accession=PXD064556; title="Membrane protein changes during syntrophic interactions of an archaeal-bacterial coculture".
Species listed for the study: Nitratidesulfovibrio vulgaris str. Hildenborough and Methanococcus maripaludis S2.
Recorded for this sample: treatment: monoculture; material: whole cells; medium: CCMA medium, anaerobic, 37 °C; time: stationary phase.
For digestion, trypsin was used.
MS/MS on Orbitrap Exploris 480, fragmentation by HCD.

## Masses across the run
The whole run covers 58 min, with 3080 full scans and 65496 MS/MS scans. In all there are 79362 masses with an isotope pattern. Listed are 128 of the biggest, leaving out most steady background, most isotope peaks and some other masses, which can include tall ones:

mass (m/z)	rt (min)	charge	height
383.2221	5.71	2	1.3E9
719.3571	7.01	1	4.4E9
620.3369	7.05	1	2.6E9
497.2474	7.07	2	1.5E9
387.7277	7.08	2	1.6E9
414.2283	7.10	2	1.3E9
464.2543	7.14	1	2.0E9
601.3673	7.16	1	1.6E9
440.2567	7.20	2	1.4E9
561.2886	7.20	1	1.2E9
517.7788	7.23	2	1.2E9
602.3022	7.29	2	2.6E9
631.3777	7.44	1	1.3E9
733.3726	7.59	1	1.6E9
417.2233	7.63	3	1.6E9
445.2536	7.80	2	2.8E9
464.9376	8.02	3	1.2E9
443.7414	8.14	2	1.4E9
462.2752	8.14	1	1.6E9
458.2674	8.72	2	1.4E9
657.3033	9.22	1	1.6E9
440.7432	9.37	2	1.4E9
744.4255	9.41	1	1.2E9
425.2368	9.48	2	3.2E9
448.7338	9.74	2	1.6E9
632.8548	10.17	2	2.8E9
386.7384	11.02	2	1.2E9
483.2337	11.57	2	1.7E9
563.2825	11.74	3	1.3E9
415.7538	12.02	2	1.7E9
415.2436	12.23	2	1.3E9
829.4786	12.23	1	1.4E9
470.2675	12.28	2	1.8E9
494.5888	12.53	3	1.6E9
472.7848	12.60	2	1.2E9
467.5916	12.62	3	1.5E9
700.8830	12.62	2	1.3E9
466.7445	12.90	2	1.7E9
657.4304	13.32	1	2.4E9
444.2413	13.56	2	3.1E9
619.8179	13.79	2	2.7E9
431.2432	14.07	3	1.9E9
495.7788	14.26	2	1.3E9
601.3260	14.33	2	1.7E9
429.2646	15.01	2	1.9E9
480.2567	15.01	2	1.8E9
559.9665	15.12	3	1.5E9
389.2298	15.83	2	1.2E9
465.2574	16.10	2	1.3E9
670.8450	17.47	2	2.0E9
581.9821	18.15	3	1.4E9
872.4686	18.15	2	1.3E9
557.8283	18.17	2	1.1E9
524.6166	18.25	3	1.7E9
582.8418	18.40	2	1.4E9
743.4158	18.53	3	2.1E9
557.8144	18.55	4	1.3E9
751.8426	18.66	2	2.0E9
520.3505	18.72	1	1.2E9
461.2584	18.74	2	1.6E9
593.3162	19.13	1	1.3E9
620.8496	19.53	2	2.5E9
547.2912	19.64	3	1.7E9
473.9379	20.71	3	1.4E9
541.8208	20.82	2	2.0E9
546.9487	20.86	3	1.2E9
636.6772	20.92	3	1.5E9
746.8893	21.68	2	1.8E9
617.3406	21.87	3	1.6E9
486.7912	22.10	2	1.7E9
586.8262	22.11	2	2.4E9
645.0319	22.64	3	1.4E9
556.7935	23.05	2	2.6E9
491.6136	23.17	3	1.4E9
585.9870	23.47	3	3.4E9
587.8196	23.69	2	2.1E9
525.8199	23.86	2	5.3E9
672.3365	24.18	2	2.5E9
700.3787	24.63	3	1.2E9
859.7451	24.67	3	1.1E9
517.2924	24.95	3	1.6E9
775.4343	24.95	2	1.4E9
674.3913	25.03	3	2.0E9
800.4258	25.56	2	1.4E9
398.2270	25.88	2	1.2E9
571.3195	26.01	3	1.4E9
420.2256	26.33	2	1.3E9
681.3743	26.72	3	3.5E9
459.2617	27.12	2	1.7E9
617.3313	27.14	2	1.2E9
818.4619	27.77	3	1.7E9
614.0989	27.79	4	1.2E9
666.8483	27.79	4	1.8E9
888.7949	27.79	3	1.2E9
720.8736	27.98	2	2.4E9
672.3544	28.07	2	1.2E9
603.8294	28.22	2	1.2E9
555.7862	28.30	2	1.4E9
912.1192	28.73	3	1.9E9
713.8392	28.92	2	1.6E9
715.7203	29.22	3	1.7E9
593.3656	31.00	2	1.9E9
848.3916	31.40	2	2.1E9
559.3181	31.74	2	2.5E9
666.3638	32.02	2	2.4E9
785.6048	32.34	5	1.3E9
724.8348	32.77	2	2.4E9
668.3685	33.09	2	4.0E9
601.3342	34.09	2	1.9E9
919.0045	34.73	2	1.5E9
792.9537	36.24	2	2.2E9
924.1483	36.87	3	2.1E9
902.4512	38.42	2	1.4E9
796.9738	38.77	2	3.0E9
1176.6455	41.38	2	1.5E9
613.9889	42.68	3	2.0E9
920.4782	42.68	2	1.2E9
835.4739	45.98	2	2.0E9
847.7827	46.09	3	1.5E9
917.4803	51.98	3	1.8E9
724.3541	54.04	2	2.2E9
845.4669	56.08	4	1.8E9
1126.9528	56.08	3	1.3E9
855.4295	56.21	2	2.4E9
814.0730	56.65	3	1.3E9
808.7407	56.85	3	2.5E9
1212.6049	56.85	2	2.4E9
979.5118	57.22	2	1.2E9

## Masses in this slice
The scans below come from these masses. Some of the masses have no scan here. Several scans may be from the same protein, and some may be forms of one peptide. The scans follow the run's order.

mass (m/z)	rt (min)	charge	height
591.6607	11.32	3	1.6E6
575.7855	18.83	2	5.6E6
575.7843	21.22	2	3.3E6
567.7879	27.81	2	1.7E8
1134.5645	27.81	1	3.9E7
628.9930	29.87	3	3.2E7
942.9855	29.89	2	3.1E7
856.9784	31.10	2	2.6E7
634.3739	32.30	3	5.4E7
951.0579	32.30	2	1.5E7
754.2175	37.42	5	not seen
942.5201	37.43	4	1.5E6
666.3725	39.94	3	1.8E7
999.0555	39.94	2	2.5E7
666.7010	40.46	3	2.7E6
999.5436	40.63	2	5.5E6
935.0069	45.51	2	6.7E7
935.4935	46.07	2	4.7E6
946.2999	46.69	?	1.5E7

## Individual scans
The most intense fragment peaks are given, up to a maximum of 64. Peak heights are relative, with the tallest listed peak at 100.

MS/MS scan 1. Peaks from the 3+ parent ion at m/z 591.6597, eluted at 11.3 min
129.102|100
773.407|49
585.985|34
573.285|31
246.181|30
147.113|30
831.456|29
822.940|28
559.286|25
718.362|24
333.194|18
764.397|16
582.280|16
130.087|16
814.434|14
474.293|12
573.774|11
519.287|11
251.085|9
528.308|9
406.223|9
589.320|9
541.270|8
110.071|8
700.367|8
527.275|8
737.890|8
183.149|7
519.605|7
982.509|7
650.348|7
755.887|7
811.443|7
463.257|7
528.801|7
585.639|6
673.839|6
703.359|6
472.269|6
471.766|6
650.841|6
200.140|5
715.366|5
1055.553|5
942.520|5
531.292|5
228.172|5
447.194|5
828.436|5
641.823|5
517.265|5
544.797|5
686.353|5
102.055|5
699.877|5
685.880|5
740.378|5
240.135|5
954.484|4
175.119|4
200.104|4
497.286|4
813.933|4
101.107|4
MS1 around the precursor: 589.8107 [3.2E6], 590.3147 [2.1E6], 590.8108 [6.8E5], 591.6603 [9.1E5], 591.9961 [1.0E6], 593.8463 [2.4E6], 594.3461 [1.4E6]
Ranked matches:
#1 KVAKEEEKIEDVEVK	0.99
Identified fragments:
129.102|100 <y1-H2O>
773.407|49 <y13²⁺>
585.985|34 <precursor-NH3³⁺>
573.285|31 <unknown>
246.181|30 <y2>
147.113|30 <y1>
831.456|29 <y7>
822.940|28 <y14²⁺>
559.286|25 <unknown>
718.362|24 <y6>
333.194|18 <unknown>
764.397|16 <b13²⁺>
582.280|16 <unknown>
130.087|16 <y1-NH3>
814.434|14 <b7>
474.293|12 <y4>
573.774|11 <unknown>
519.287|11 <unknown>
251.085|9 <unknown>
528.308|9 <b9²⁺>
406.223|9 <unknown>
589.320|9 <y5>
541.270|8 <unknown>
110.071|8 <unknown>
700.367|8 <unknown>
527.275|8 <unknown>
737.890|8 <y12²⁺>
183.149|7 <unknown>
519.605|7 <unknown>
982.509|7 <unknown>
650.348|7 <b11²⁺>
755.887|7 <b13-NH3²⁺>
811.443|7 <unknown>
463.257|7 <b8-NH3²⁺>
528.801|7 <unknown>
585.639|6 <unknown>
673.839|6 <y11²⁺>
703.359|6 <unknown>
472.269|6 <b8²⁺+i>
471.766|6 <b8²⁺>
650.841|6 <unknown>
200.140|5 <internal-AK>
715.366|5 <unknown>
1055.553|5 <unknown>
942.520|5 <b8>
531.292|5 <unknown>
228.172|5 <b2>
447.194|5 <unknown>
828.436|5 <unknown>
641.823|5 <b11-NH3²⁺>
517.265|5 <unknown>
544.797|5 <y9²⁺>
686.353|5 <unknown>
102.055|5 <imm. E>
699.877|5 <b12²⁺>
685.880|5 <unknown>
740.378|5 <unknown>
240.135|5 <unknown>
954.484|4 <unknown>
175.119|4 <unknown>
200.104|4 <unknown>
497.286|4 <unknown>
813.933|4 <b14²⁺>
101.107|4 <a1>

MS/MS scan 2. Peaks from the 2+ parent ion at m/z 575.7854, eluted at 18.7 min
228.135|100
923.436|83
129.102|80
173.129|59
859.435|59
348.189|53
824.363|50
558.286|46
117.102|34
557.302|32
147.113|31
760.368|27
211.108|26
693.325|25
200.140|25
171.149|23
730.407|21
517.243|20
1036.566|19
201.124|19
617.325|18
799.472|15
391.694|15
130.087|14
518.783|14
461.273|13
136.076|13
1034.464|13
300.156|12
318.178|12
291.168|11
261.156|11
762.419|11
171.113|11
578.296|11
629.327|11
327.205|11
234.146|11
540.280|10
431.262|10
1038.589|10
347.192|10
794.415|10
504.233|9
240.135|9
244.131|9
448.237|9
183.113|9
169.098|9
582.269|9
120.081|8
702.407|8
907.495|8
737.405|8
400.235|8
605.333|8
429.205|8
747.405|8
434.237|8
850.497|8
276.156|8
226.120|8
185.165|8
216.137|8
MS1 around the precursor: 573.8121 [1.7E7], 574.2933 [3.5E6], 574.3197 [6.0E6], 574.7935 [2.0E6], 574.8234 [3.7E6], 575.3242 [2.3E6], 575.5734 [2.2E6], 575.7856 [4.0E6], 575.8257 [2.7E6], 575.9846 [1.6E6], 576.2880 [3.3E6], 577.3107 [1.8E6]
Ranked matches:
#1 VQVMDM[+15.9949]LGNK	0.99
Identified fragments:
228.135|100 <b2>
923.436|83 <y8>
129.102|80 <y1-H2O>
173.129|59 <unknown>
859.435|59 <y8-CH4SO>
348.189|53 <unknown>
824.363|50 <y7>
558.286|46 <unknown>
117.102|34 <unknown>
557.302|32 <unknown>
147.113|31 <y1>
760.368|27 <y7-CH4SO>
211.108|26 <b2-NH3>
693.325|25 <y6>
200.140|25 <a2>
171.149|23 <unknown>
730.407|21 <unknown>
517.243|20 <y9-H2O²⁺>
1036.566|19 <unknown>
201.124|19 <unknown>
617.325|18 <unknown>
799.472|15 <unknown>
391.694|15 <unknown>
130.087|14 <y1-NH3>
518.783|14 <unknown>
461.273|13 <unknown>
136.076|13 <unknown>
1034.464|13 <y9-NH3>
300.156|12 <unknown>
318.178|12 <y3>
291.168|11 <unknown>
261.156|11 <y2>
762.419|11 <unknown>
171.113|11 <unknown>
578.296|11 <y5>
629.327|11 <y6-CH4SO>
327.205|11 <b3>
234.146|11 <unknown>
540.280|10 <unknown>
431.262|10 <y4>
1038.589|10 <unknown>
347.192|10 <unknown>
794.415|10 <unknown>
504.233|9 <unknown>
240.135|9 <unknown>
244.131|9 <y2-NH3>
448.237|9 <unknown>
183.113|9 <unknown>
169.098|9 <unknown>
582.269|9 <unknown>
120.081|8 <unknown>
702.407|8 <unknown>
907.495|8 <unknown>
737.405|8 <unknown>
400.235|8 <unknown>
605.333|8 <unknown>
429.205|8 <unknown>
747.405|8 <unknown>
434.237|8 <unknown>
850.497|8 <unknown>
276.156|8 <unknown>
226.120|8 <unknown>
185.165|8 <unknown>
216.137|8 <unknown>

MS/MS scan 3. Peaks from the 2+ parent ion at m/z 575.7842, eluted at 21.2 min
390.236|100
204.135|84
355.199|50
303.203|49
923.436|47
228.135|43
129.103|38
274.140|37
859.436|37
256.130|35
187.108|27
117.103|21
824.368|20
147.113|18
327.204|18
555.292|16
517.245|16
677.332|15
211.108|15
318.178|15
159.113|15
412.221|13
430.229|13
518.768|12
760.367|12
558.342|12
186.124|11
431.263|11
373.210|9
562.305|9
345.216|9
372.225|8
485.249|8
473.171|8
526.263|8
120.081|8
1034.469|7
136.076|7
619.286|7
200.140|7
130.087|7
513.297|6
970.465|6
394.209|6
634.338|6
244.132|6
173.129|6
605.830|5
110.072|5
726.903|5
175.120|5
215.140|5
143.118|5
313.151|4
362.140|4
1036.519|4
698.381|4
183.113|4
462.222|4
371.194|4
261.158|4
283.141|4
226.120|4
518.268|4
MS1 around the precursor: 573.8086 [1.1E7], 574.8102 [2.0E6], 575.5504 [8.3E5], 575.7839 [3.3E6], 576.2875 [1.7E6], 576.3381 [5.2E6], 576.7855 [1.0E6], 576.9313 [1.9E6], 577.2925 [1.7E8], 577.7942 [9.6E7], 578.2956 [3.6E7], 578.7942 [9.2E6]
The same precursor as scan 2, but 3 min later. A modification may sit on another residue here, which would move the fragments between the two sites. The peaks in common include scan 2's b2, b3, y1, y2, y3, y4, y7 and y8.
Ranked matches:
#1 VQVM[+15.9949]DMLGNK	0.99
Identified fragments:
390.236|100 <unknown>
204.135|84 <unknown>
355.199|50 <unknown>
303.203|49 <unknown>
923.436|47 <y8>
228.135|43 <b2>
129.103|38 <y1-H2O>
274.140|37 <unknown>
859.436|37 <y8-CH4SO>
256.130|35 <unknown>
187.108|27 <unknown>
117.103|21 <unknown>
824.368|20 <y7>
147.113|18 <y1>
327.204|18 <b3>
555.292|16 <unknown>
517.245|16 <y9-H2O²⁺>
677.332|15 <y6>
211.108|15 <b2-NH3>
318.178|15 <y3>
159.113|15 <unknown>
412.221|13 <unknown>
430.229|13 <unknown>
518.768|12 <unknown>
760.367|12 <y7-CH4SO>
558.342|12 <unknown>
186.124|11 <unknown>
431.263|11 <y4>
373.210|9 <unknown>
562.305|9 <y5>
345.216|9 <unknown>
372.225|8 <unknown>
485.249|8 <unknown>
473.171|8 <unknown>
526.263|8 <unknown>
120.081|8 <unknown>
1034.469|7 <y9-NH3>
136.076|7 <unknown>
619.286|7 <unknown>
200.140|7 <a2>
130.087|7 <y1-NH3>
513.297|6 <unknown>
970.465|6 <unknown>
394.209|6 <unknown>
634.338|6 <unknown>
244.132|6 <y2-NH3>
173.129|6 <unknown>
605.830|5 <unknown>
110.072|5 <unknown>
726.903|5 <unknown>
175.120|5 <unknown>
215.140|5 <unknown>
143.118|5 <unknown>
313.151|4 <unknown>
362.140|4 <internal-VM[+15.9949]D>
1036.519|4 <unknown>
698.381|4 <unknown>
183.113|4 <unknown>
462.222|4 <y8²⁺>
371.194|4 <unknown>
261.158|4 <y2>
283.141|4 <unknown>
226.120|4 <unknown>
518.268|4 <unknown>

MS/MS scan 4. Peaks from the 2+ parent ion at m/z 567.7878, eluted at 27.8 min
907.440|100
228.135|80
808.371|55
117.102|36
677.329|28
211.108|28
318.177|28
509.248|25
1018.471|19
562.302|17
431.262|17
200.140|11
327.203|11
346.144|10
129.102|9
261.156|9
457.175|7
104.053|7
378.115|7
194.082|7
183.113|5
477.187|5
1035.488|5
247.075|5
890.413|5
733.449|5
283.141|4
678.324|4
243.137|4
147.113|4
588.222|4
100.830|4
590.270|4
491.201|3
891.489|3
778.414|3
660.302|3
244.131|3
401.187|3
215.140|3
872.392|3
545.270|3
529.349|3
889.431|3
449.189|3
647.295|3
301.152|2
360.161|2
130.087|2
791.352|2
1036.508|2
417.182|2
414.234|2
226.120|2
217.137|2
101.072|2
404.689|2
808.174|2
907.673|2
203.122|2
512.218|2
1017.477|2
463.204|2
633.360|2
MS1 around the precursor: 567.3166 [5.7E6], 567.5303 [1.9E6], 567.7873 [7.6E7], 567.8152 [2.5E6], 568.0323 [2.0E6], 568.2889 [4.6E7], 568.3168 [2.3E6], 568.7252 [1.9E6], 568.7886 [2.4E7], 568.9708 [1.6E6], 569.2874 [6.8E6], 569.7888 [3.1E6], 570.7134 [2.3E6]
Against scan 3, the neutral mass is about 15.99 Da lighter. Recurring here: scan 3's b2, b3, y1, y2, y3, y4, y5 and y6. Shifted by that mass: that scan's y7 to 808.37, y8 to 907.44.
Ranked matches:
#1 VQVMDMLGNK	0.99
Identified fragments:
907.440|100 <y8>
228.135|80 <b2>
808.371|55 <y7>
117.102|36 <unknown>
677.329|28 <y6>
211.108|28 <b2-NH3>
318.177|28 <y3>
509.248|25 <y9-H2O²⁺>
1018.471|19 <y9-NH3>
562.302|17 <y5>
431.262|17 <y4>
200.140|11 <a2>
327.203|11 <b3>
346.144|10 <internal-VMD>
129.102|9 <y1-H2O>
261.156|9 <y2>
457.175|7 <unknown>
104.053|7 <imm. M>
378.115|7 <internal-MDM>
194.082|7 <unknown>
183.113|5 <unknown>
477.187|5 <internal-VMDM>
1035.488|5 <y9>
247.075|5 <internal-MD>
890.413|5 <y8-NH3>
733.449|5 <unknown>
283.141|4 <unknown>
678.324|4 <unknown>
243.137|4 <unknown>
147.113|4 <y1>
588.222|4 <unknown>
100.830|4 <unknown>
590.270|4 <unknown>
491.201|3 <internal-MDML>
891.489|3 <unknown>
778.414|3 <unknown>
660.302|3 <y6-NH3>
244.131|3 <y2-NH3>
401.187|3 <unknown>
215.140|3 <unknown>
872.392|3 <unknown>
545.270|3 <unknown>
529.349|3 <unknown>
889.431|3 <y8-H2O>
449.189|3 <unknown>
647.295|3 <unknown>
301.152|2 <y3-NH3>
360.161|2 <internal-DML>
130.087|2 <y1-NH3>
791.352|2 <unknown>
1036.508|2 <unknown>
417.182|2 <internal-DMLG>
414.234|2 <y4-NH3>
226.120|2 <unknown>
217.137|2 <unknown>
101.072|2 <imm. Q>
404.689|2 <y7²⁺>
808.174|2 <unknown>
907.673|2 <unknown>
203.122|2 <unknown>
512.218|2 <unknown>
1017.477|2 <y9-H2O>
463.204|2 <unknown>
633.360|2 <unknown>

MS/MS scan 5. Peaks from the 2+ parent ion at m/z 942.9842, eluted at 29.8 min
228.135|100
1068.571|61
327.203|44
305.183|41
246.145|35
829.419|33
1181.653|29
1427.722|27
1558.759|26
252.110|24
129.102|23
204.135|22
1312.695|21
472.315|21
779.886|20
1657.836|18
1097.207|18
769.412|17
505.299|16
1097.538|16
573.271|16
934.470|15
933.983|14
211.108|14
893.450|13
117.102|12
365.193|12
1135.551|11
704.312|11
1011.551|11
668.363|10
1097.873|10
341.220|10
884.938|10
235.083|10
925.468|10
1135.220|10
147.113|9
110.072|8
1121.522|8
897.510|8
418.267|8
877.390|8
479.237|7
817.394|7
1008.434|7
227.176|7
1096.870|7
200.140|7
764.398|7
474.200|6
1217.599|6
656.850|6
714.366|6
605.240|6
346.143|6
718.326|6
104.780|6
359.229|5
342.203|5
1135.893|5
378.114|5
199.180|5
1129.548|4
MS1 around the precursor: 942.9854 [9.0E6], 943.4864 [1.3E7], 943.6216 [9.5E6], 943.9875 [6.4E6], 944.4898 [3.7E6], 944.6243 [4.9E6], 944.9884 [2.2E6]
Relative to scan 4, this peptide measures about 750.39 Da heavier. Recurring here: scan 4's b2, b3 and y1. Moved by the same mass: that scan's y2 to 1011.55 (y9 here), y3 to 1068.57 (y10 here), y4 to 1181.65 (y11 here), y5 to 1312.70 (y12 here), y6 to 1427.72 (y13 here).
Ranked matches:
#1 VQVMDMLGNKTYSITGK	0.99
Identified fragments:
228.135|100 <b2>
1068.571|61 <y10>
327.203|44 <b3>
305.183|41 <y3>
246.145|35 <unknown>
829.419|33 <y15²⁺>
1181.653|29 <y11>
1427.722|27 <y13>
1558.759|26 <y14>
252.110|24 <unknown>
129.102|23 <y1-H2O>
204.135|22 <y2>
1312.695|21 <y12>
472.315|21 <unknown>
779.886|20 <y14²⁺>
1657.836|18 <y15>
1097.207|18 <unknown>
769.412|17 <y7>
505.299|16 <y5>
1097.538|16 <unknown>
573.271|16 <b5>
934.470|15 <precursor-NH3²⁺>
933.983|14 <precursor-H2O²⁺>
211.108|14 <b2-NH3>
893.450|13 <y16²⁺>
117.102|12 <unknown>
365.193|12 <unknown>
1135.551|11 <unknown>
704.312|11 <b6>
1011.551|11 <y9>
668.363|10 <y6>
1097.873|10 <unknown>
341.220|10 <unknown>
884.938|10 <y16-NH3²⁺>
235.083|10 <unknown>
925.468|10 <unknown>
1135.220|10 <unknown>
147.113|9 <y1>
110.072|8 <unknown>
1121.522|8 <unknown>
897.510|8 <y8>
418.267|8 <y4>
877.390|8 <unknown>
479.237|7 <unknown>
817.394|7 <b7>
1008.434|7 <unknown>
227.176|7 <unknown>
1096.870|7 <unknown>
200.140|7 <a2>
764.398|7 <unknown>
474.200|6 <internal-QVMD>
1217.599|6 <b11>
656.850|6 <y12²⁺>
714.366|6 <y13²⁺>
605.240|6 <unknown>
346.143|6 <internal-VMD>
718.326|6 <unknown>
104.780|6 <unknown>
359.229|5 <unknown>
342.203|5 <unknown>
1135.893|5 <unknown>
378.114|5 <internal-MDM>
199.180|5 <unknown>
1129.548|4 <unknown>

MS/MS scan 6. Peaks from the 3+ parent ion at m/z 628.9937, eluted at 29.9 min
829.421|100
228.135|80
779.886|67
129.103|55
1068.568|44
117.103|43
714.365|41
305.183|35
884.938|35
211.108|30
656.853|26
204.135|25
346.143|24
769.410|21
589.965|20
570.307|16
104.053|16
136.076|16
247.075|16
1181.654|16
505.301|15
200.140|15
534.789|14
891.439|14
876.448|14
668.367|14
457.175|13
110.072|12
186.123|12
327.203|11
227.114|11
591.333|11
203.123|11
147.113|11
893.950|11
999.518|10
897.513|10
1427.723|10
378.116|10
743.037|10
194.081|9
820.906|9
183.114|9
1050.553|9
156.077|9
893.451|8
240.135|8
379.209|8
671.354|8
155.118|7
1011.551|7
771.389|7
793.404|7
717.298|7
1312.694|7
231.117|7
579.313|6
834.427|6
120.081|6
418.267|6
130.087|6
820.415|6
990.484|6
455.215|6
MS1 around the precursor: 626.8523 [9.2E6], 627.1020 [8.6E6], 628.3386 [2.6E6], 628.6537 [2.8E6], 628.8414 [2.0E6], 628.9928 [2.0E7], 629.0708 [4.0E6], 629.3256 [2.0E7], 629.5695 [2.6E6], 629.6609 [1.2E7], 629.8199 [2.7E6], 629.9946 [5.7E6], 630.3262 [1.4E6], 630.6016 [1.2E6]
The same neutral mass as scan 5, in a different charge state and at about the same time. The peaks in common include scan 5's y11, y12, y12²⁺, y13, y13²⁺, y14²⁺, y15²⁺ and y16²⁺.
Ranked matches:
#1 VQVMDMLGNKTYSITGK	0.99
Identified fragments:
829.421|100 <y15²⁺>
228.135|80 <b2>
779.886|67 <y14²⁺>
129.103|55 <y1-H2O>
1068.568|44 <y10>
117.103|43 <unknown>
714.365|41 <y13²⁺>
305.183|35 <y3>
884.938|35 <y16-NH3²⁺>
211.108|30 <b2-NH3>
656.853|26 <y12²⁺>
204.135|25 <y2>
346.143|24 <internal-VMD>
769.410|21 <y7>
589.965|20 <unknown>
570.307|16 <unknown>
104.053|16 <imm. M>
136.076|16 <imm. Y>
247.075|16 <internal-MD>
1181.654|16 <y11>
505.301|15 <y5>
200.140|15 <a2>
534.789|14 <y10²⁺>
891.439|14 <unknown>
876.448|14 <unknown>
668.367|14 <y6>
457.175|13 <unknown>
110.072|12 <unknown>
186.123|12 <y2-H2O>
327.203|11 <b3>
227.114|11 <unknown>
591.333|11 <y11²⁺>
203.123|11 <internal-VM-CO>
147.113|11 <y1>
893.950|11 <y16²⁺+i>
999.518|10 <unknown>
897.513|10 <y8>
1427.723|10 <y13>
378.116|10 <internal-MDM>
743.037|10 <unknown>
194.081|9 <unknown>
820.906|9 <y15-NH3²⁺>
183.114|9 <unknown>
1050.553|9 <y10-H2O>
156.077|9 <unknown>
893.451|8 <y16²⁺>
240.135|8 <unknown>
379.209|8 <unknown>
671.354|8 <unknown>
155.118|7 <unknown>
1011.551|7 <y9>
771.389|7 <unknown>
793.404|7 <unknown>
717.298|7 <unknown>
1312.694|7 <y12>
231.117|7 <internal-VM>
579.313|6 <unknown>
834.427|6 <unknown>
120.081|6 <unknown>
418.267|6 <y4>
130.087|6 <y1-NH3>
820.415|6 <y15-H2O²⁺>
990.484|6 <unknown>
455.215|6 <unknown>

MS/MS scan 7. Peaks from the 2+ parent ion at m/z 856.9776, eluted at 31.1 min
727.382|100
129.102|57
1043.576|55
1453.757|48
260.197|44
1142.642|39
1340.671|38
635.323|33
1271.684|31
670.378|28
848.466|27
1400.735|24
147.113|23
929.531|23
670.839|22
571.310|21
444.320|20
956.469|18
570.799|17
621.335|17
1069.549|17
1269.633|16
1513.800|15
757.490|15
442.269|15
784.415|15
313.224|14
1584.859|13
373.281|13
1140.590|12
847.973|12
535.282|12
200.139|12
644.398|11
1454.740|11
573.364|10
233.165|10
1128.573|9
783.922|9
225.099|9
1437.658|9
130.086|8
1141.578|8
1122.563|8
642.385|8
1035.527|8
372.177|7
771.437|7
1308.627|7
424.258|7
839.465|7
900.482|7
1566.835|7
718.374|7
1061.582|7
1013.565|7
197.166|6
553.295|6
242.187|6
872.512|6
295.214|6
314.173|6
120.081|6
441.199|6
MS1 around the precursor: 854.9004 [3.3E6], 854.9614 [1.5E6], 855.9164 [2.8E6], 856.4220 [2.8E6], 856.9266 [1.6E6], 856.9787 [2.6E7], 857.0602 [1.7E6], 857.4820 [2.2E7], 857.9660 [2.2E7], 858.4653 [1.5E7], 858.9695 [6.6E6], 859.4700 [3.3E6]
Ranked matches:
#1 KALEEVNGDLAEAILK	0.99
Identified fragments:
727.382|100 <b14²⁺>
129.102|57 <y1-H2O>
1043.576|55 <y10>
1453.757|48 <b14>
260.197|44 <y2>
1142.642|39 <y11>
1340.671|38 <b13>
635.323|33 <b12²⁺>
1271.684|31 <y12>
670.378|28 <b6>
848.466|27 <precursor-NH3²⁺>
1400.735|24 <y13>
147.113|23 <y1>
929.531|23 <y9>
670.839|22 <b13²⁺>
571.310|21 <b5>
444.320|20 <y4>
956.469|18 <b9>
570.799|17 <b11²⁺>
621.335|17 <unknown>
1069.549|17 <b10>
1269.633|16 <b12>
1513.800|15 <y14>
757.490|15 <y7>
442.269|15 <b4>
784.415|15 <b7>
313.224|14 <b3>
1584.859|13 <y15>
373.281|13 <y3>
1140.590|12 <b11>
847.973|12 <precursor-H2O²⁺>
535.282|12 <b10²⁺>
200.139|12 <b2>
644.398|11 <y6>
1454.740|11 <unknown>
573.364|10 <y5>
233.165|10 <unknown>
1128.573|9 <unknown>
783.922|9 <b15²⁺>
225.099|9 <unknown>
1437.658|9 <unknown>
130.086|8 <y1-NH3>
1141.578|8 <unknown>
1122.563|8 <unknown>
642.385|8 <a6>
1035.527|8 <unknown>
372.177|7 <internal-LEE>
771.437|7 <unknown>
1308.627|7 <unknown>
424.258|7 <b4-H2O>
839.465|7 <unknown>
900.482|7 <unknown>
1566.835|7 <b15>
718.374|7 <b14-H2O²⁺>
1061.582|7 <unknown>
1013.565|7 <unknown>
197.166|6 <unknown>
553.295|6 <b5-H2O>
242.187|6 <y2-H2O>
872.512|6 <y8>
295.214|6 <b3-H2O>
314.173|6 <internal-ALE>
120.081|6 <unknown>
441.199|6 <unknown>

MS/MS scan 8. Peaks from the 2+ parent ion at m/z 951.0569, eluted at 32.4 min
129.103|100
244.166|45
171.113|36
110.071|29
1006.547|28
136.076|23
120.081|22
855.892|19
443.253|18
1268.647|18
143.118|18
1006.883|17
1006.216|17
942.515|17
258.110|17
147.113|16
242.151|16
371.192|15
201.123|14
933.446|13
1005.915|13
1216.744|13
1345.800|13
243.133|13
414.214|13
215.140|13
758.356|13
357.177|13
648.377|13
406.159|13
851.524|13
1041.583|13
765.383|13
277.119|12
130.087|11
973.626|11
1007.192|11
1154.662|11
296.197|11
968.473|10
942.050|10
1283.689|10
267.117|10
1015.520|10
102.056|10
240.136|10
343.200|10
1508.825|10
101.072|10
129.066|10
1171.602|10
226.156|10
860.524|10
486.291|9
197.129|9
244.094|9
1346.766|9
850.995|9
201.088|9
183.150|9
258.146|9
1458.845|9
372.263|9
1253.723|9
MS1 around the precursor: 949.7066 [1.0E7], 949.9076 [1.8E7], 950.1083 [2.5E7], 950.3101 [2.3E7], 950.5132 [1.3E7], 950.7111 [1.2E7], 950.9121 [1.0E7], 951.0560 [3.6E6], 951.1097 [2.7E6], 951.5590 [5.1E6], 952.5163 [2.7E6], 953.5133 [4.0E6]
Ranked matches:
#1 VTIELEDKLLVFEKPK	0.99
Identified fragments:
129.103|100 <y1-H2O>
244.166|45 <y2>
171.113|36 <unknown>
110.071|29 <unknown>
1006.547|28 <unknown>
136.076|23 <unknown>
120.081|22 <imm. F>
855.892|19 <unknown>
443.253|18 <b4>
1268.647|18 <unknown>
143.118|18 <unknown>
1006.883|17 <unknown>
1006.216|17 <unknown>
942.515|17 <unknown>
258.110|17 <unknown>
147.113|16 <y1>
242.151|16 <unknown>
371.192|15 <unknown>
201.123|14 <b2>
933.446|13 <unknown>
1005.915|13 <unknown>
1216.744|13 <y10>
1345.800|13 <unknown>
243.133|13 <unknown>
414.214|13 <unknown>
215.140|13 <unknown>
758.356|13 <unknown>
357.177|13 <unknown>
648.377|13 <y5>
406.159|13 <unknown>
851.524|13 <unknown>
1041.583|13 <b9>
765.383|13 <unknown>
277.119|12 <unknown>
130.087|11 <y1-NH3>
973.626|11 <y8>
1007.192|11 <unknown>
1154.662|11 <b10>
296.197|11 <b3-H2O>
968.473|10 <unknown>
942.050|10 <precursor-H2O²⁺>
1283.689|10 <unknown>
267.117|10 <unknown>
1015.520|10 <unknown>
102.056|10 <imm. E>
240.136|10 <unknown>
343.200|10 <unknown>
1508.825|10 <unknown>
101.072|10 <unknown>
129.066|10 <unknown>
1171.602|10 <unknown>
226.156|10 <y2-H2O>
860.524|10 <y7>
486.291|9 <unknown>
197.129|9 <unknown>
244.094|9 <unknown>
1346.766|9 <unknown>
850.995|9 <y14²⁺>
201.088|9 <unknown>
183.150|9 <unknown>
258.146|9 <unknown>
1458.845|9 <y12>
372.263|9 <y3>
1253.723|9 <b11>

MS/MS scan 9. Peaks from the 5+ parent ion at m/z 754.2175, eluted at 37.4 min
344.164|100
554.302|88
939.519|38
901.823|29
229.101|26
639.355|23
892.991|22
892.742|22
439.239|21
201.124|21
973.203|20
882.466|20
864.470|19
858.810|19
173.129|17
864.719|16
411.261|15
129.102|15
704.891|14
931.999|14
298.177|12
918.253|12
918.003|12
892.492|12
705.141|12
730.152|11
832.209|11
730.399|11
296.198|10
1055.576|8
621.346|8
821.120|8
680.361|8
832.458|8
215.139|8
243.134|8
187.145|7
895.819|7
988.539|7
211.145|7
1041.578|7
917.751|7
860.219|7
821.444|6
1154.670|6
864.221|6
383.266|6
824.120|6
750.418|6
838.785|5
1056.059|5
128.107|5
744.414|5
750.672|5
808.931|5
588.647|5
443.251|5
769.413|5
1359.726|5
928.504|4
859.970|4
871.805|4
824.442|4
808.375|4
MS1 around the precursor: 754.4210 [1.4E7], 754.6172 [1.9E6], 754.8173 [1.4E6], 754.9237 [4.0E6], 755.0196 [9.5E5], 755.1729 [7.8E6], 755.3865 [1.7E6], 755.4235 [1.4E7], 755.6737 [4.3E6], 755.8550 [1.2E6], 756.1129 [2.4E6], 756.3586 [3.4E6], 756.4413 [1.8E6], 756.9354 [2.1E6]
Relative to scan 8, this peptide measures about 1865.95 Da heavier. The peaks in common include scan 8's b2, b4, b9 and b10.
Ranked matches:
#1 VTIELEDKLLVFEKPKVQVMDMLGNKTYSITGK	0.90
Identified fragments:
344.164|100 <unknown>
554.302|88 <unknown>
939.519|38 <unknown>
901.823|29 <unknown>
229.101|26 <unknown>
639.355|23 <unknown>
892.991|22 <unknown>
892.742|22 <unknown>
439.239|21 <unknown>
201.124|21 <b2>
973.203|20 <unknown>
882.466|20 <unknown>
864.470|19 <unknown>
858.810|19 <unknown>
173.129|17 <a2>
864.719|16 <unknown>
411.261|15 <unknown>
129.102|15 <y1-H2O>
704.891|14 <unknown>
931.999|14 <unknown>
298.177|12 <unknown>
918.253|12 <unknown>
918.003|12 <unknown>
892.492|12 <unknown>
705.141|12 <unknown>
730.152|11 <unknown>
832.209|11 <unknown>
730.399|11 <unknown>
296.198|10 <b3-H2O>
1055.576|8 <y19²⁺>
621.346|8 <unknown>
821.120|8 <unknown>
680.361|8 <unknown>
832.458|8 <unknown>
215.139|8 <unknown>
243.134|8 <unknown>
187.145|7 <unknown>
895.819|7 <unknown>
988.539|7 <unknown>
211.145|7 <unknown>
1041.578|7 <b9>
917.751|7 <unknown>
860.219|7 <unknown>
821.444|6 <unknown>
1154.670|6 <b10>
864.221|6 <unknown>
383.266|6 <unknown>
824.120|6 <unknown>
750.418|6 <unknown>
838.785|5 <y22³⁺>
1056.059|5 <unknown>
128.107|5 <unknown>
744.414|5 <unknown>
750.672|5 <unknown>
808.931|5 <unknown>
588.647|5 <unknown>
443.251|5 <b4>
769.413|5 <y7>
1359.726|5 <unknown>
928.504|4 <b8>
859.970|4 <unknown>
871.805|4 <y23³⁺>
824.442|4 <unknown>
808.375|4 <unknown>

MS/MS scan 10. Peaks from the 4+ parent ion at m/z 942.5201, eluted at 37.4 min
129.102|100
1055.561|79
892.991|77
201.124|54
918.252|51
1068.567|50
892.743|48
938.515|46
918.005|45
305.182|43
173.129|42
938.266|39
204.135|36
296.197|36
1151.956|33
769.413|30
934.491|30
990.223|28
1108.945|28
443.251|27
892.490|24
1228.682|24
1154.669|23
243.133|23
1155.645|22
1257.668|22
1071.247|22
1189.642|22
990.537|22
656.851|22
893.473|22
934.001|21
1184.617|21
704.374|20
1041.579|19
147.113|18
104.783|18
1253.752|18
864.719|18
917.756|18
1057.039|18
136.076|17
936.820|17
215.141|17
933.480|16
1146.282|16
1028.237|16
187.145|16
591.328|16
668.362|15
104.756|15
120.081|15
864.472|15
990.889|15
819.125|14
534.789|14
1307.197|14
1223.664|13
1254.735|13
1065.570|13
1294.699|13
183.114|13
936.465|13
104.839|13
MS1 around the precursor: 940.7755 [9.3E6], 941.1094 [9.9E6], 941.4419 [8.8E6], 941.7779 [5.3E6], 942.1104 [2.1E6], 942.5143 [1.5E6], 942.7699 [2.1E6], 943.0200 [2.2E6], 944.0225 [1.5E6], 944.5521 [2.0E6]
Same neutral mass as scan 9, in a different charge state and at about the same time. The peaks in common include that scan's b2, b4, b9, b10, y7 and y19²⁺.
Ranked matches:
#1 VTIELEDKLLVFEKPKVQVMDMLGNKTYSITGK	0.99
Identified fragments:
129.102|100 <y1-H2O>
1055.561|79 <y19²⁺>
892.991|77 <y31⁴⁺+2i>
201.124|54 <b2>
918.252|51 <y32⁴⁺+2i>
1068.567|50 <y10>
892.743|48 <y31⁴⁺+i>
938.515|46 <precursor-NH3⁴⁺+i>
918.005|45 <y32⁴⁺+i>
305.182|43 <y3>
173.129|42 <a2>
938.266|39 <precursor-NH3⁴⁺>
204.135|36 <y2>
296.197|36 <b3-H2O>
1151.956|33 <y30³⁺>
769.413|30 <y7>
934.491|30 <unknown>
990.223|28 <unknown>
1108.945|28 <y29³⁺>
443.251|27 <b4>
892.490|24 <y31⁴⁺>
1228.682|24 <unknown>
1154.669|23 <b10>
243.133|23 <internal-IE>
1155.645|22 <unknown>
1257.668|22 <y22²⁺>
1071.247|22 <y28³⁺>
1189.642|22 <y31³⁺>
990.537|22 <unknown>
656.851|22 <y12²⁺>
893.473|22 <unknown>
934.001|21 <unknown>
1184.617|21 <unknown>
704.374|20 <unknown>
1041.579|19 <b9>
147.113|18 <y1>
104.783|18 <unknown>
1253.752|18 <b11>
864.719|18 <unknown>
917.756|18 <y32⁴⁺>
1057.039|18 <unknown>
136.076|17 <imm. Y>
936.820|17 <unknown>
215.141|17 <internal-TI>
933.480|16 <unknown>
1146.282|16 <unknown>
1028.237|16 <y27³⁺>
187.145|16 <internal-TI-CO>
591.328|16 <y11²⁺>
668.362|15 <y6>
104.756|15 <unknown>
120.081|15 <imm. F>
864.472|15 <unknown>
990.889|15 <unknown>
819.125|14 <b21³⁺>
534.789|14 <y10²⁺>
1307.197|14 <y23²⁺>
1223.664|13 <unknown>
1254.735|13 <unknown>
1065.570|13 <unknown>
1294.699|13 <y12-H2O>
183.114|13 <b2-H2O>
936.465|13 <unknown>
104.839|13 <unknown>

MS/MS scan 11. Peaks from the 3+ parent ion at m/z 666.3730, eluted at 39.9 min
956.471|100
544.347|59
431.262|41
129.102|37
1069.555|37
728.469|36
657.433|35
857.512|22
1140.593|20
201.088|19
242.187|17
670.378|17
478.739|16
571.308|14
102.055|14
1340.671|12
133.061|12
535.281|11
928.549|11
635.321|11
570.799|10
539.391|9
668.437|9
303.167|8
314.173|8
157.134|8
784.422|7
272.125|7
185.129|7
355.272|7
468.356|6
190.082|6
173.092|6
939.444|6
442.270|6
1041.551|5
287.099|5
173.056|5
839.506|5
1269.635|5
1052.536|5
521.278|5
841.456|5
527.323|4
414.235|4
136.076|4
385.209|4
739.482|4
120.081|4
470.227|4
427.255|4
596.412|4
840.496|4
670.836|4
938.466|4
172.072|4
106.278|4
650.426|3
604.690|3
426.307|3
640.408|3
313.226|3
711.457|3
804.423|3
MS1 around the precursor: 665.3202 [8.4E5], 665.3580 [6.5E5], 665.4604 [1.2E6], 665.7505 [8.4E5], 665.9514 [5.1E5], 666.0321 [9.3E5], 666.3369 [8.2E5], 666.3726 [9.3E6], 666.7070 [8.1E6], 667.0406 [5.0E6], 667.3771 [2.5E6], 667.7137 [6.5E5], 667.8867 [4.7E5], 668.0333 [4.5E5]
Against scan 7, this peptide measures about 284.16 Da heavier. The peaks in common include that scan's b10, b10²⁺, b11, b11²⁺, b12, b12²⁺, b13 and b13²⁺. Shifted by that mass: scan 7's y1 to 431.26 (y4 here), y2 to 544.35 (y5 here), y3 to 657.43 (y6 here), y4 to 728.47 (y7 here), y5 to 857.51 (y8 here).
Ranked matches:
#1 KALEEVNGDLAEAILKLGN	0.99
Identified fragments:
956.471|100 <b9>
544.347|59 <y5>
431.262|41 <y4>
129.102|37 <unknown>
1069.555|37 <b10>
728.469|36 <y7>
657.433|35 <y6>
857.512|22 <y8>
1140.593|20 <b11>
201.088|19 <internal-AE>
242.187|17 <internal-LK>
670.378|17 <b6>
478.739|16 <b9²⁺>
571.308|14 <b5>
102.055|14 <imm. E>
1340.671|12 <b13>
133.061|12 <y1>
535.281|11 <b10²⁺>
928.549|11 <y9>
635.321|11 <b12²⁺>
570.799|10 <b11²⁺>
539.391|9 <unknown>
668.437|9 <unknown>
303.167|8 <y3>
314.173|8 <internal-ALE>
157.134|8 <internal-AL-CO>
784.422|7 <b7>
272.125|7 <internal-AEA>
185.129|7 <internal-AL>
355.272|7 <internal-ILK>
468.356|6 <internal-ILKL>
190.082|6 <y2>
173.092|6 <internal-AE-CO>
939.444|6 <b9-NH3>
442.270|6 <b4>
1041.551|5 <unknown>
287.099|5 <internal-NGD>
173.056|5 <y2-NH3>
839.506|5 <y8-H2O>
1269.635|5 <b12>
1052.536|5 <b10-NH3>
521.278|5 <unknown>
841.456|5 <unknown>
527.323|4 <y5-NH3>
414.235|4 <y4-NH3>
136.076|4 <unknown>
385.209|4 <internal-LAEA>
739.482|4 <unknown>
120.081|4 <unknown>
470.227|4 <b9-NH3²⁺>
427.255|4 <internal-EAIL>
596.412|4 <unknown>
840.496|4 <unknown>
670.836|4 <b13²⁺>
938.466|4 <b9-H2O>
172.072|4 <y2-H2O>
106.278|4 <unknown>
650.426|3 <unknown>
604.690|3 <unknown>
426.307|3 <internal-AILK>
640.408|3 <y6-NH3>
313.226|3 <b3>
711.457|3 <unknown>
804.423|3 <unknown>

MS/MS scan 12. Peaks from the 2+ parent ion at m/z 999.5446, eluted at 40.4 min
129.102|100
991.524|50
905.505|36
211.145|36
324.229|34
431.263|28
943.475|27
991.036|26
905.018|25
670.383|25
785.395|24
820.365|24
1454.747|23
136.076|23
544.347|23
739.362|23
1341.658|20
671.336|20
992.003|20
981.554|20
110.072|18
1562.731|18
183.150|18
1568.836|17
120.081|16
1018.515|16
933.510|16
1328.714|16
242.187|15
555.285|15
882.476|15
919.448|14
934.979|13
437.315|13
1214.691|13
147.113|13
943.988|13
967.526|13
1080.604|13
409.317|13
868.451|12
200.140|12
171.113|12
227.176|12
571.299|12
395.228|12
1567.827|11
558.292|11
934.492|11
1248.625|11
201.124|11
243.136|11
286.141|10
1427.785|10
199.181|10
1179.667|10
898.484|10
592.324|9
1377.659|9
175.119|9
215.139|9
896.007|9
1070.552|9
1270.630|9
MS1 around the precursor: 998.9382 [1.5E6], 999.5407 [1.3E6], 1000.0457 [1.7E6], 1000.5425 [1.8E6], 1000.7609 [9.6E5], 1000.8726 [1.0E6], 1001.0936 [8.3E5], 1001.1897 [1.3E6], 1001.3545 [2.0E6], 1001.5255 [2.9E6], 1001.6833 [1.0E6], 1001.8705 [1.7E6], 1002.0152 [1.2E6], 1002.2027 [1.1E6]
Relative to scan 11, this peptide measures about 0.98 Da heavier. The peaks in common include that scan's b6, y4 and y5. Shifted by that mass, divided by the ion's charge: that scan's b10 to 1070.55, b11²⁺ to 571.30, b12 to 1270.63, b13 to 1341.66, b13²⁺ to 671.34.
Ranked matches:
#1 KALEEVN[+0.9840]GDLAEAILKLGN	0.95
Identified fragments:
129.102|100 <unknown>
991.524|50 <unknown>
905.505|36 <unknown>
211.145|36 <unknown>
324.229|34 <unknown>
431.263|28 <y4>
943.475|27 <unknown>
991.036|26 <precursor-NH3²⁺>
905.018|25 <b17²⁺>
670.383|25 <b6>
785.395|24 <unknown>
820.365|24 <unknown>
1454.747|23 <b14>
136.076|23 <unknown>
544.347|23 <y5>
739.362|23 <unknown>
1341.658|20 <b13>
671.336|20 <b13²⁺>
992.003|20 <unknown>
981.554|20 <unknown>
110.072|18 <unknown>
1562.731|18 <unknown>
183.150|18 <unknown>
1568.836|17 <b15+i>
120.081|16 <unknown>
1018.515|16 <unknown>
933.510|16 <b18²⁺>
1328.714|16 <y13>
242.187|15 <unknown>
555.285|15 <unknown>
882.476|15 <unknown>
919.448|14 <unknown>
934.979|13 <unknown>
437.315|13 <unknown>
1214.691|13 <unknown>
147.113|13 <unknown>
943.988|13 <unknown>
967.526|13 <unknown>
1080.604|13 <unknown>
409.317|13 <unknown>
868.451|12 <unknown>
200.140|12 <b2>
171.113|12 <unknown>
227.176|12 <unknown>
571.299|12 <b11²⁺>
395.228|12 <unknown>
1567.827|11 <b15>
558.292|11 <unknown>
934.492|11 <unknown>
1248.625|11 <unknown>
201.124|11 <unknown>
243.136|11 <unknown>
286.141|10 <y3-NH3>
1427.785|10 <y14>
199.181|10 <unknown>
1179.667|10 <unknown>
898.484|10 <unknown>
592.324|9 <unknown>
1377.659|9 <unknown>
175.119|9 <unknown>
215.139|9 <unknown>
896.007|9 <b17-H2O²⁺>
1070.552|9 <b10>
1270.630|9 <b12>

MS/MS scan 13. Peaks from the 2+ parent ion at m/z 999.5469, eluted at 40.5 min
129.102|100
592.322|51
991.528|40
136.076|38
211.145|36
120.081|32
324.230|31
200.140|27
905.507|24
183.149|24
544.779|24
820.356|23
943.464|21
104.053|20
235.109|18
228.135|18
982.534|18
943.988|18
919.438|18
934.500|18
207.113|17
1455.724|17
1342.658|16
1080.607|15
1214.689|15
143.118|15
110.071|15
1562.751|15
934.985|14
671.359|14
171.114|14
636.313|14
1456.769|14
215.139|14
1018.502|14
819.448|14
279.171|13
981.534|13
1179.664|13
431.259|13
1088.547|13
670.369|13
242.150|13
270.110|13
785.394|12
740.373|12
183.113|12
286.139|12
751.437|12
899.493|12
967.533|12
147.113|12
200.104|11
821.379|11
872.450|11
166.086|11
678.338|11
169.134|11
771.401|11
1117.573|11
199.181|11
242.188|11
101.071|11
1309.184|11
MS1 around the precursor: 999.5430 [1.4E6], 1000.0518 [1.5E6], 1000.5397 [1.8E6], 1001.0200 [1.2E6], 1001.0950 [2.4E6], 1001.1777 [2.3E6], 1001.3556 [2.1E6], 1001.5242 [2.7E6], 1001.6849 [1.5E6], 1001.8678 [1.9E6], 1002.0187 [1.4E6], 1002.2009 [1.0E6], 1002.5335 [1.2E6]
Ranked matches:
#1 KALEEVN[+0.9840]GDLAEAILKLGN	0.45
#2 something else	0.55
Identified fragments:
129.102|100 <unknown>
592.322|51 <unknown>
991.528|40 <unknown>
136.076|38 <unknown>
211.145|36 <unknown>
120.081|32 <unknown>
324.230|31 <unknown>
200.140|27 <b2>
905.507|24 <unknown>
183.149|24 <unknown>
544.779|24 <unknown>
820.356|23 <unknown>
943.464|21 <unknown>
104.053|20 <unknown>
235.109|18 <unknown>
228.135|18 <unknown>
982.534|18 <unknown>
943.988|18 <unknown>
919.438|18 <unknown>
934.500|18 <unknown>
207.113|17 <unknown>
1455.724|17 <unknown>
1342.658|16 <unknown>
1080.607|15 <unknown>
1214.689|15 <unknown>
143.118|15 <unknown>
110.071|15 <unknown>
1562.751|15 <unknown>
934.985|14 <unknown>
671.359|14 <unknown>
171.114|14 <unknown>
636.313|14 <unknown>
1456.769|14 <unknown>
215.139|14 <unknown>
1018.502|14 <unknown>
819.448|14 <unknown>
279.171|13 <unknown>
981.534|13 <unknown>
1179.664|13 <unknown>
431.259|13 <y4>
1088.547|13 <unknown>
670.369|13 <b6>
242.150|13 <unknown>
270.110|13 <unknown>
785.394|12 <b7>
740.373|12 <unknown>
183.113|12 <b2-NH3>
286.139|12 <y3-NH3>
751.437|12 <unknown>
899.493|12 <unknown>
967.533|12 <unknown>
147.113|12 <unknown>
200.104|11 <unknown>
821.379|11 <unknown>
872.450|11 <unknown>
166.086|11 <unknown>
678.338|11 <unknown>
169.134|11 <unknown>
771.401|11 <unknown>
1117.573|11 <unknown>
199.181|11 <unknown>
242.188|11 <unknown>
101.071|11 <unknown>
1309.184|11 <unknown>

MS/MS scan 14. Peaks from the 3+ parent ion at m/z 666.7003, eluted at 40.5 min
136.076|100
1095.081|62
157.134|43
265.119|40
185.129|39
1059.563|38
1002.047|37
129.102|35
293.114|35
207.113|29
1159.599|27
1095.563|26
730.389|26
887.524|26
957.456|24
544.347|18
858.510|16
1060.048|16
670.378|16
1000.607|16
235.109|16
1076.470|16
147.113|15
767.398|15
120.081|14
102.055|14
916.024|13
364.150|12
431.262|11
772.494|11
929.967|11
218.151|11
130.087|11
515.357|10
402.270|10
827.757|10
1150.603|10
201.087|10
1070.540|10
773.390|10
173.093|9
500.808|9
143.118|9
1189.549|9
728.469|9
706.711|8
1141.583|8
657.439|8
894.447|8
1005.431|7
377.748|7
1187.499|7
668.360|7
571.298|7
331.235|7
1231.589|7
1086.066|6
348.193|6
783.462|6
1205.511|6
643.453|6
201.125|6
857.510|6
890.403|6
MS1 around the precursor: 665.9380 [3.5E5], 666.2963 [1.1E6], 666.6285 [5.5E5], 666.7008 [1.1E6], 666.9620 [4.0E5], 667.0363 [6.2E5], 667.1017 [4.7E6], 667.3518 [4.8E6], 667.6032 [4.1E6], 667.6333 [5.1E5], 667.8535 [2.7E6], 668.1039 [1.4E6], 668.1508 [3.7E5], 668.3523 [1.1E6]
The same neutral mass as scan 12, in a different charge state and at about the same time. Shared peaks include that scan's b6, b10, y4 and y5.
Ranked matches:
#1 KALEEVN[+0.9840]GDLAEAILKLGN	0.80
#2 something else	0.20
Identified fragments:
136.076|100 <unknown>
1095.081|62 <unknown>
157.134|43 <unknown>
265.119|40 <unknown>
185.129|39 <unknown>
1059.563|38 <unknown>
1002.047|37 <unknown>
129.102|35 <unknown>
293.114|35 <unknown>
207.113|29 <unknown>
1159.599|27 <unknown>
1095.563|26 <unknown>
730.389|26 <unknown>
887.524|26 <unknown>
957.456|24 <b9>
544.347|18 <y5>
858.510|16 <unknown>
1060.048|16 <unknown>
670.378|16 <b6>
1000.607|16 <unknown>
235.109|16 <unknown>
1076.470|16 <unknown>
147.113|15 <unknown>
767.398|15 <b7-H2O>
120.081|14 <unknown>
102.055|14 <imm. E>
916.024|13 <unknown>
364.150|12 <unknown>
431.262|11 <y4>
772.494|11 <unknown>
929.967|11 <unknown>
218.151|11 <unknown>
130.087|11 <unknown>
515.357|10 <unknown>
402.270|10 <unknown>
827.757|10 <unknown>
1150.603|10 <unknown>
201.087|10 <unknown>
1070.540|10 <b10>
773.390|10 <unknown>
173.093|9 <unknown>
500.808|9 <unknown>
143.118|9 <unknown>
1189.549|9 <unknown>
728.469|9 <y7>
706.711|8 <unknown>
1141.583|8 <b11>
657.439|8 <y6>
894.447|8 <unknown>
1005.431|7 <unknown>
377.748|7 <unknown>
1187.499|7 <unknown>
668.360|7 <unknown>
571.298|7 <unknown>
331.235|7 <unknown>
1231.589|7 <unknown>
1086.066|6 <unknown>
348.193|6 <unknown>
783.462|6 <unknown>
1205.511|6 <unknown>
643.453|6 <unknown>
201.125|6 <unknown>
857.510|6 <y8>
890.403|6 <unknown>

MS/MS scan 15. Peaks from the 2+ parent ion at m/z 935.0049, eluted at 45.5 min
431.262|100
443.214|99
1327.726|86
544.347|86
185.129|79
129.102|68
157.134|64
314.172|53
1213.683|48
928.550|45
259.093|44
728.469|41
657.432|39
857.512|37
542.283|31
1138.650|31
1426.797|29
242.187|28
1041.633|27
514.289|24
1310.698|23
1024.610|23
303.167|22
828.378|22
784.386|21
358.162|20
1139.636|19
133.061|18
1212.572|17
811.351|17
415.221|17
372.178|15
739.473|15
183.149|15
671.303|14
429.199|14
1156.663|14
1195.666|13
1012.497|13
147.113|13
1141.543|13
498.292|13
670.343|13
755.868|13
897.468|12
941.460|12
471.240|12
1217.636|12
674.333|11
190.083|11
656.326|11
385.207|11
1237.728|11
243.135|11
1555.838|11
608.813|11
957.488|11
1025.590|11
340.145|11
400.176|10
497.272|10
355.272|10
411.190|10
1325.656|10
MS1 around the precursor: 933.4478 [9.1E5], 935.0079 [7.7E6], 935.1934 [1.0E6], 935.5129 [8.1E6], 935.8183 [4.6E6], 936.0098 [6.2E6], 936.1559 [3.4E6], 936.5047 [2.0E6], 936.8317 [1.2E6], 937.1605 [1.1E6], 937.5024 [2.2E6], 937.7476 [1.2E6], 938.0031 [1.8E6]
Compared with scan 11, the neutral mass is about 128.10 Da lighter. The peaks in common include that scan's y2, y3, y4, y5, y6, y7, y8 and y9. Shifted by that mass: scan 11's b3 to 185.13 (b2 here), b4 to 314.17 (b3 here), b5 to 443.21 (b4 here), b6 to 542.28 (b5 here), b7 to 656.33 (b6 here).
Ranked matches:
#1 ALEEVNGDLAEAILKLGN	0.99
Identified fragments:
431.262|100 <y4>
443.214|99 <b4>
1327.726|86 <y13>
544.347|86 <y5>
185.129|79 <b2>
129.102|68 <unknown>
157.134|64 <a2>
314.172|53 <b3>
1213.683|48 <y12>
928.550|45 <y9>
259.093|44 <internal-EE>
728.469|41 <y7>
657.432|39 <y6>
857.512|37 <y8>
542.283|31 <b5>
1138.650|31 <y11-H2O>
1426.797|29 <y14>
242.187|28 <internal-LK>
1041.633|27 <y10>
514.289|24 <a5>
1310.698|23 <y13-NH3>
1024.610|23 <y10-NH3>
303.167|22 <y3>
828.378|22 <b8>
784.386|21 <unknown>
358.162|20 <internal-EEV>
1139.636|19 <y11-NH3>
133.061|18 <y1>
1212.572|17 <b12>
811.351|17 <b8-NH3>
415.221|17 <a4>
372.178|15 <internal-LEE>
739.473|15 <unknown>
183.149|15 <unknown>
671.303|14 <unknown>
429.199|14 <internal-DLAE>
1156.663|14 <y11>
1195.666|13 <y12-H2O>
1012.497|13 <b10>
147.113|13 <unknown>
1141.543|13 <b11>
498.292|13 <unknown>
670.343|13 <unknown>
755.868|13 <unknown>
897.468|12 <unknown>
941.460|12 <b9>
471.240|12 <unknown>
1217.636|12 <unknown>
674.333|11 <unknown>
190.083|11 <y2>
656.326|11 <b6>
385.207|11 <internal-LAEA>
1237.728|11 <unknown>
243.135|11 <internal-LE>
1555.838|11 <y15>
608.813|11 <unknown>
957.488|11 <unknown>
1025.590|11 <unknown>
340.145|11 <unknown>
400.176|10 <unknown>
497.272|10 <unknown>
355.272|10 <internal-ILK>
411.190|10 <unknown>
1325.656|10 <b13>

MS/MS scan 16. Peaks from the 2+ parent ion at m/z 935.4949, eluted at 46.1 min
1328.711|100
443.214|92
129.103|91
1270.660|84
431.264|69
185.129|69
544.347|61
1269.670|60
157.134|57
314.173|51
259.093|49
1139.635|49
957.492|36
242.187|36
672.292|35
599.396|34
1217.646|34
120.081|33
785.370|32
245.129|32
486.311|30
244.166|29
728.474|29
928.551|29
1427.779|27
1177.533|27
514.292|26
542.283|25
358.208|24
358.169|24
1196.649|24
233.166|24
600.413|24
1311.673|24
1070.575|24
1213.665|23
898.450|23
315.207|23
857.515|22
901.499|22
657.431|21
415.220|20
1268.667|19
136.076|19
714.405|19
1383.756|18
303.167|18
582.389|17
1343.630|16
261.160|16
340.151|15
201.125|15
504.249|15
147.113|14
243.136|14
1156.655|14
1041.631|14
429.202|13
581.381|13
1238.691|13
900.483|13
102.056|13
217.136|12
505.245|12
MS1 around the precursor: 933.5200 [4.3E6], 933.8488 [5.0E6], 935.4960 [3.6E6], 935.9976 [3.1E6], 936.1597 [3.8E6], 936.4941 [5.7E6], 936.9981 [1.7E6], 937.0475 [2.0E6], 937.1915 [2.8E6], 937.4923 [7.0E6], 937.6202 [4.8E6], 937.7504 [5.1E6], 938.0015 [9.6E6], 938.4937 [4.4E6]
Compared with scan 15, the neutral mass is about 0.98 Da heavier. Recurring here: that scan's y4, y5, y6, y7, y8, y9, y10 and y11. Moved by the same mass: scan 15's y13 to 1328.71, y14 to 1427.78.
Ranked matches:
#1 ALEEVN[+0.9840]GDLAEAILKLGN	0.98
Identified fragments:
1328.711|100 <y13>
443.214|92 <b4>
129.103|91 <unknown>
1270.660|84 <unknown>
431.264|69 <y4>
185.129|69 <b2>
544.347|61 <y5>
1269.670|60 <unknown>
157.134|57 <a2>
314.173|51 <b3>
259.093|49 <internal-EE>
1139.635|49 <y11-NH3>
957.492|36 <unknown>
242.187|36 <internal-LK>
672.292|35 <unknown>
599.396|34 <unknown>
1217.646|34 <unknown>
120.081|33 <unknown>
785.370|32 <unknown>
245.129|32 <unknown>
486.311|30 <unknown>
244.166|29 <unknown>
728.474|29 <y7>
928.551|29 <y9>
1427.779|27 <y14>
1177.533|27 <unknown>
514.292|26 <a5>
542.283|25 <b5>
358.208|24 <unknown>
358.169|24 <unknown>
1196.649|24 <y12-NH3>
233.166|24 <unknown>
600.413|24 <unknown>
1311.673|24 <y13-NH3>
1070.575|24 <unknown>
1213.665|23 <unknown>
898.450|23 <unknown>
315.207|23 <unknown>
857.515|22 <y8>
901.499|22 <unknown>
657.431|21 <y6>
415.220|20 <a4>
1268.667|19 <unknown>
136.076|19 <unknown>
714.405|19 <unknown>
1383.756|18 <unknown>
303.167|18 <y3>
582.389|17 <unknown>
1343.630|16 <unknown>
261.160|16 <unknown>
340.151|15 <unknown>
201.125|15 <unknown>
504.249|15 <unknown>
147.113|14 <unknown>
243.136|14 <internal-LE>
1156.655|14 <y11>
1041.631|14 <y10>
429.202|13 <internal-DLAE>
581.381|13 <unknown>
1238.691|13 <unknown>
900.483|13 <unknown>
102.056|13 <imm. E>
217.136|12 <unknown>
505.245|12 <unknown>

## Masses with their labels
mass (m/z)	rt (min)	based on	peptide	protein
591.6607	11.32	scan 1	KVAKEEEKIEDVEVK	nac
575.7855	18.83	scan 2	VQVMDM[+15.9949]LGNK	nac
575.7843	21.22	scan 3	VQVM[+15.9949]DMLGNK	nac
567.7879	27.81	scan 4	VQVMDMLGNK	nac
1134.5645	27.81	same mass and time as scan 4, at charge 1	VQVMDMLGNK	nac
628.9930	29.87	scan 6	VQVMDMLGNKTYSITGK	nac
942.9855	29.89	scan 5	VQVMDMLGNKTYSITGK	nac
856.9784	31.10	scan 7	KALEEVNGDLAEAILK	nac
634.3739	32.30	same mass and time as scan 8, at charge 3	VTIELEDKLLVFEKPK	nac
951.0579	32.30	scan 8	VTIELEDKLLVFEKPK	nac
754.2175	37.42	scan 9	VTIELEDKLLVFEKPKVQVMDMLGNKTYSITGK	nac
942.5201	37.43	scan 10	VTIELEDKLLVFEKPKVQVMDMLGNKTYSITGK	nac
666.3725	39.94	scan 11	KALEEVNGDLAEAILKLGN	nac
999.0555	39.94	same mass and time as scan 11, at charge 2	KALEEVNGDLAEAILKLGN	nac
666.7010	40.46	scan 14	KALEEVN[+0.9840]GDLAEAILKLGN (uncertain)	nac, if the peptide is right
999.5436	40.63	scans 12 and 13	KALEEVN[+0.9840]GDLAEAILKLGN	nac
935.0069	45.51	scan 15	ALEEVNGDLAEAILKLGN	nac
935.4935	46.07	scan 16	ALEEVN[+0.9840]GDLAEAILKLGN	nac
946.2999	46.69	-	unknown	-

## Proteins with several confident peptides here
- Scans 1, 2, 3, 4, 5, 6, 7, 8, 9, 10, 11, 12, 15 and 16: 8 peptides of Nascent polypeptide-associated complex protein (nac, Q6M0I0). These scans cover residues 35-67, 70-84 and 108-126 of its 126 residues. Scans 13 and 14 may belong here too.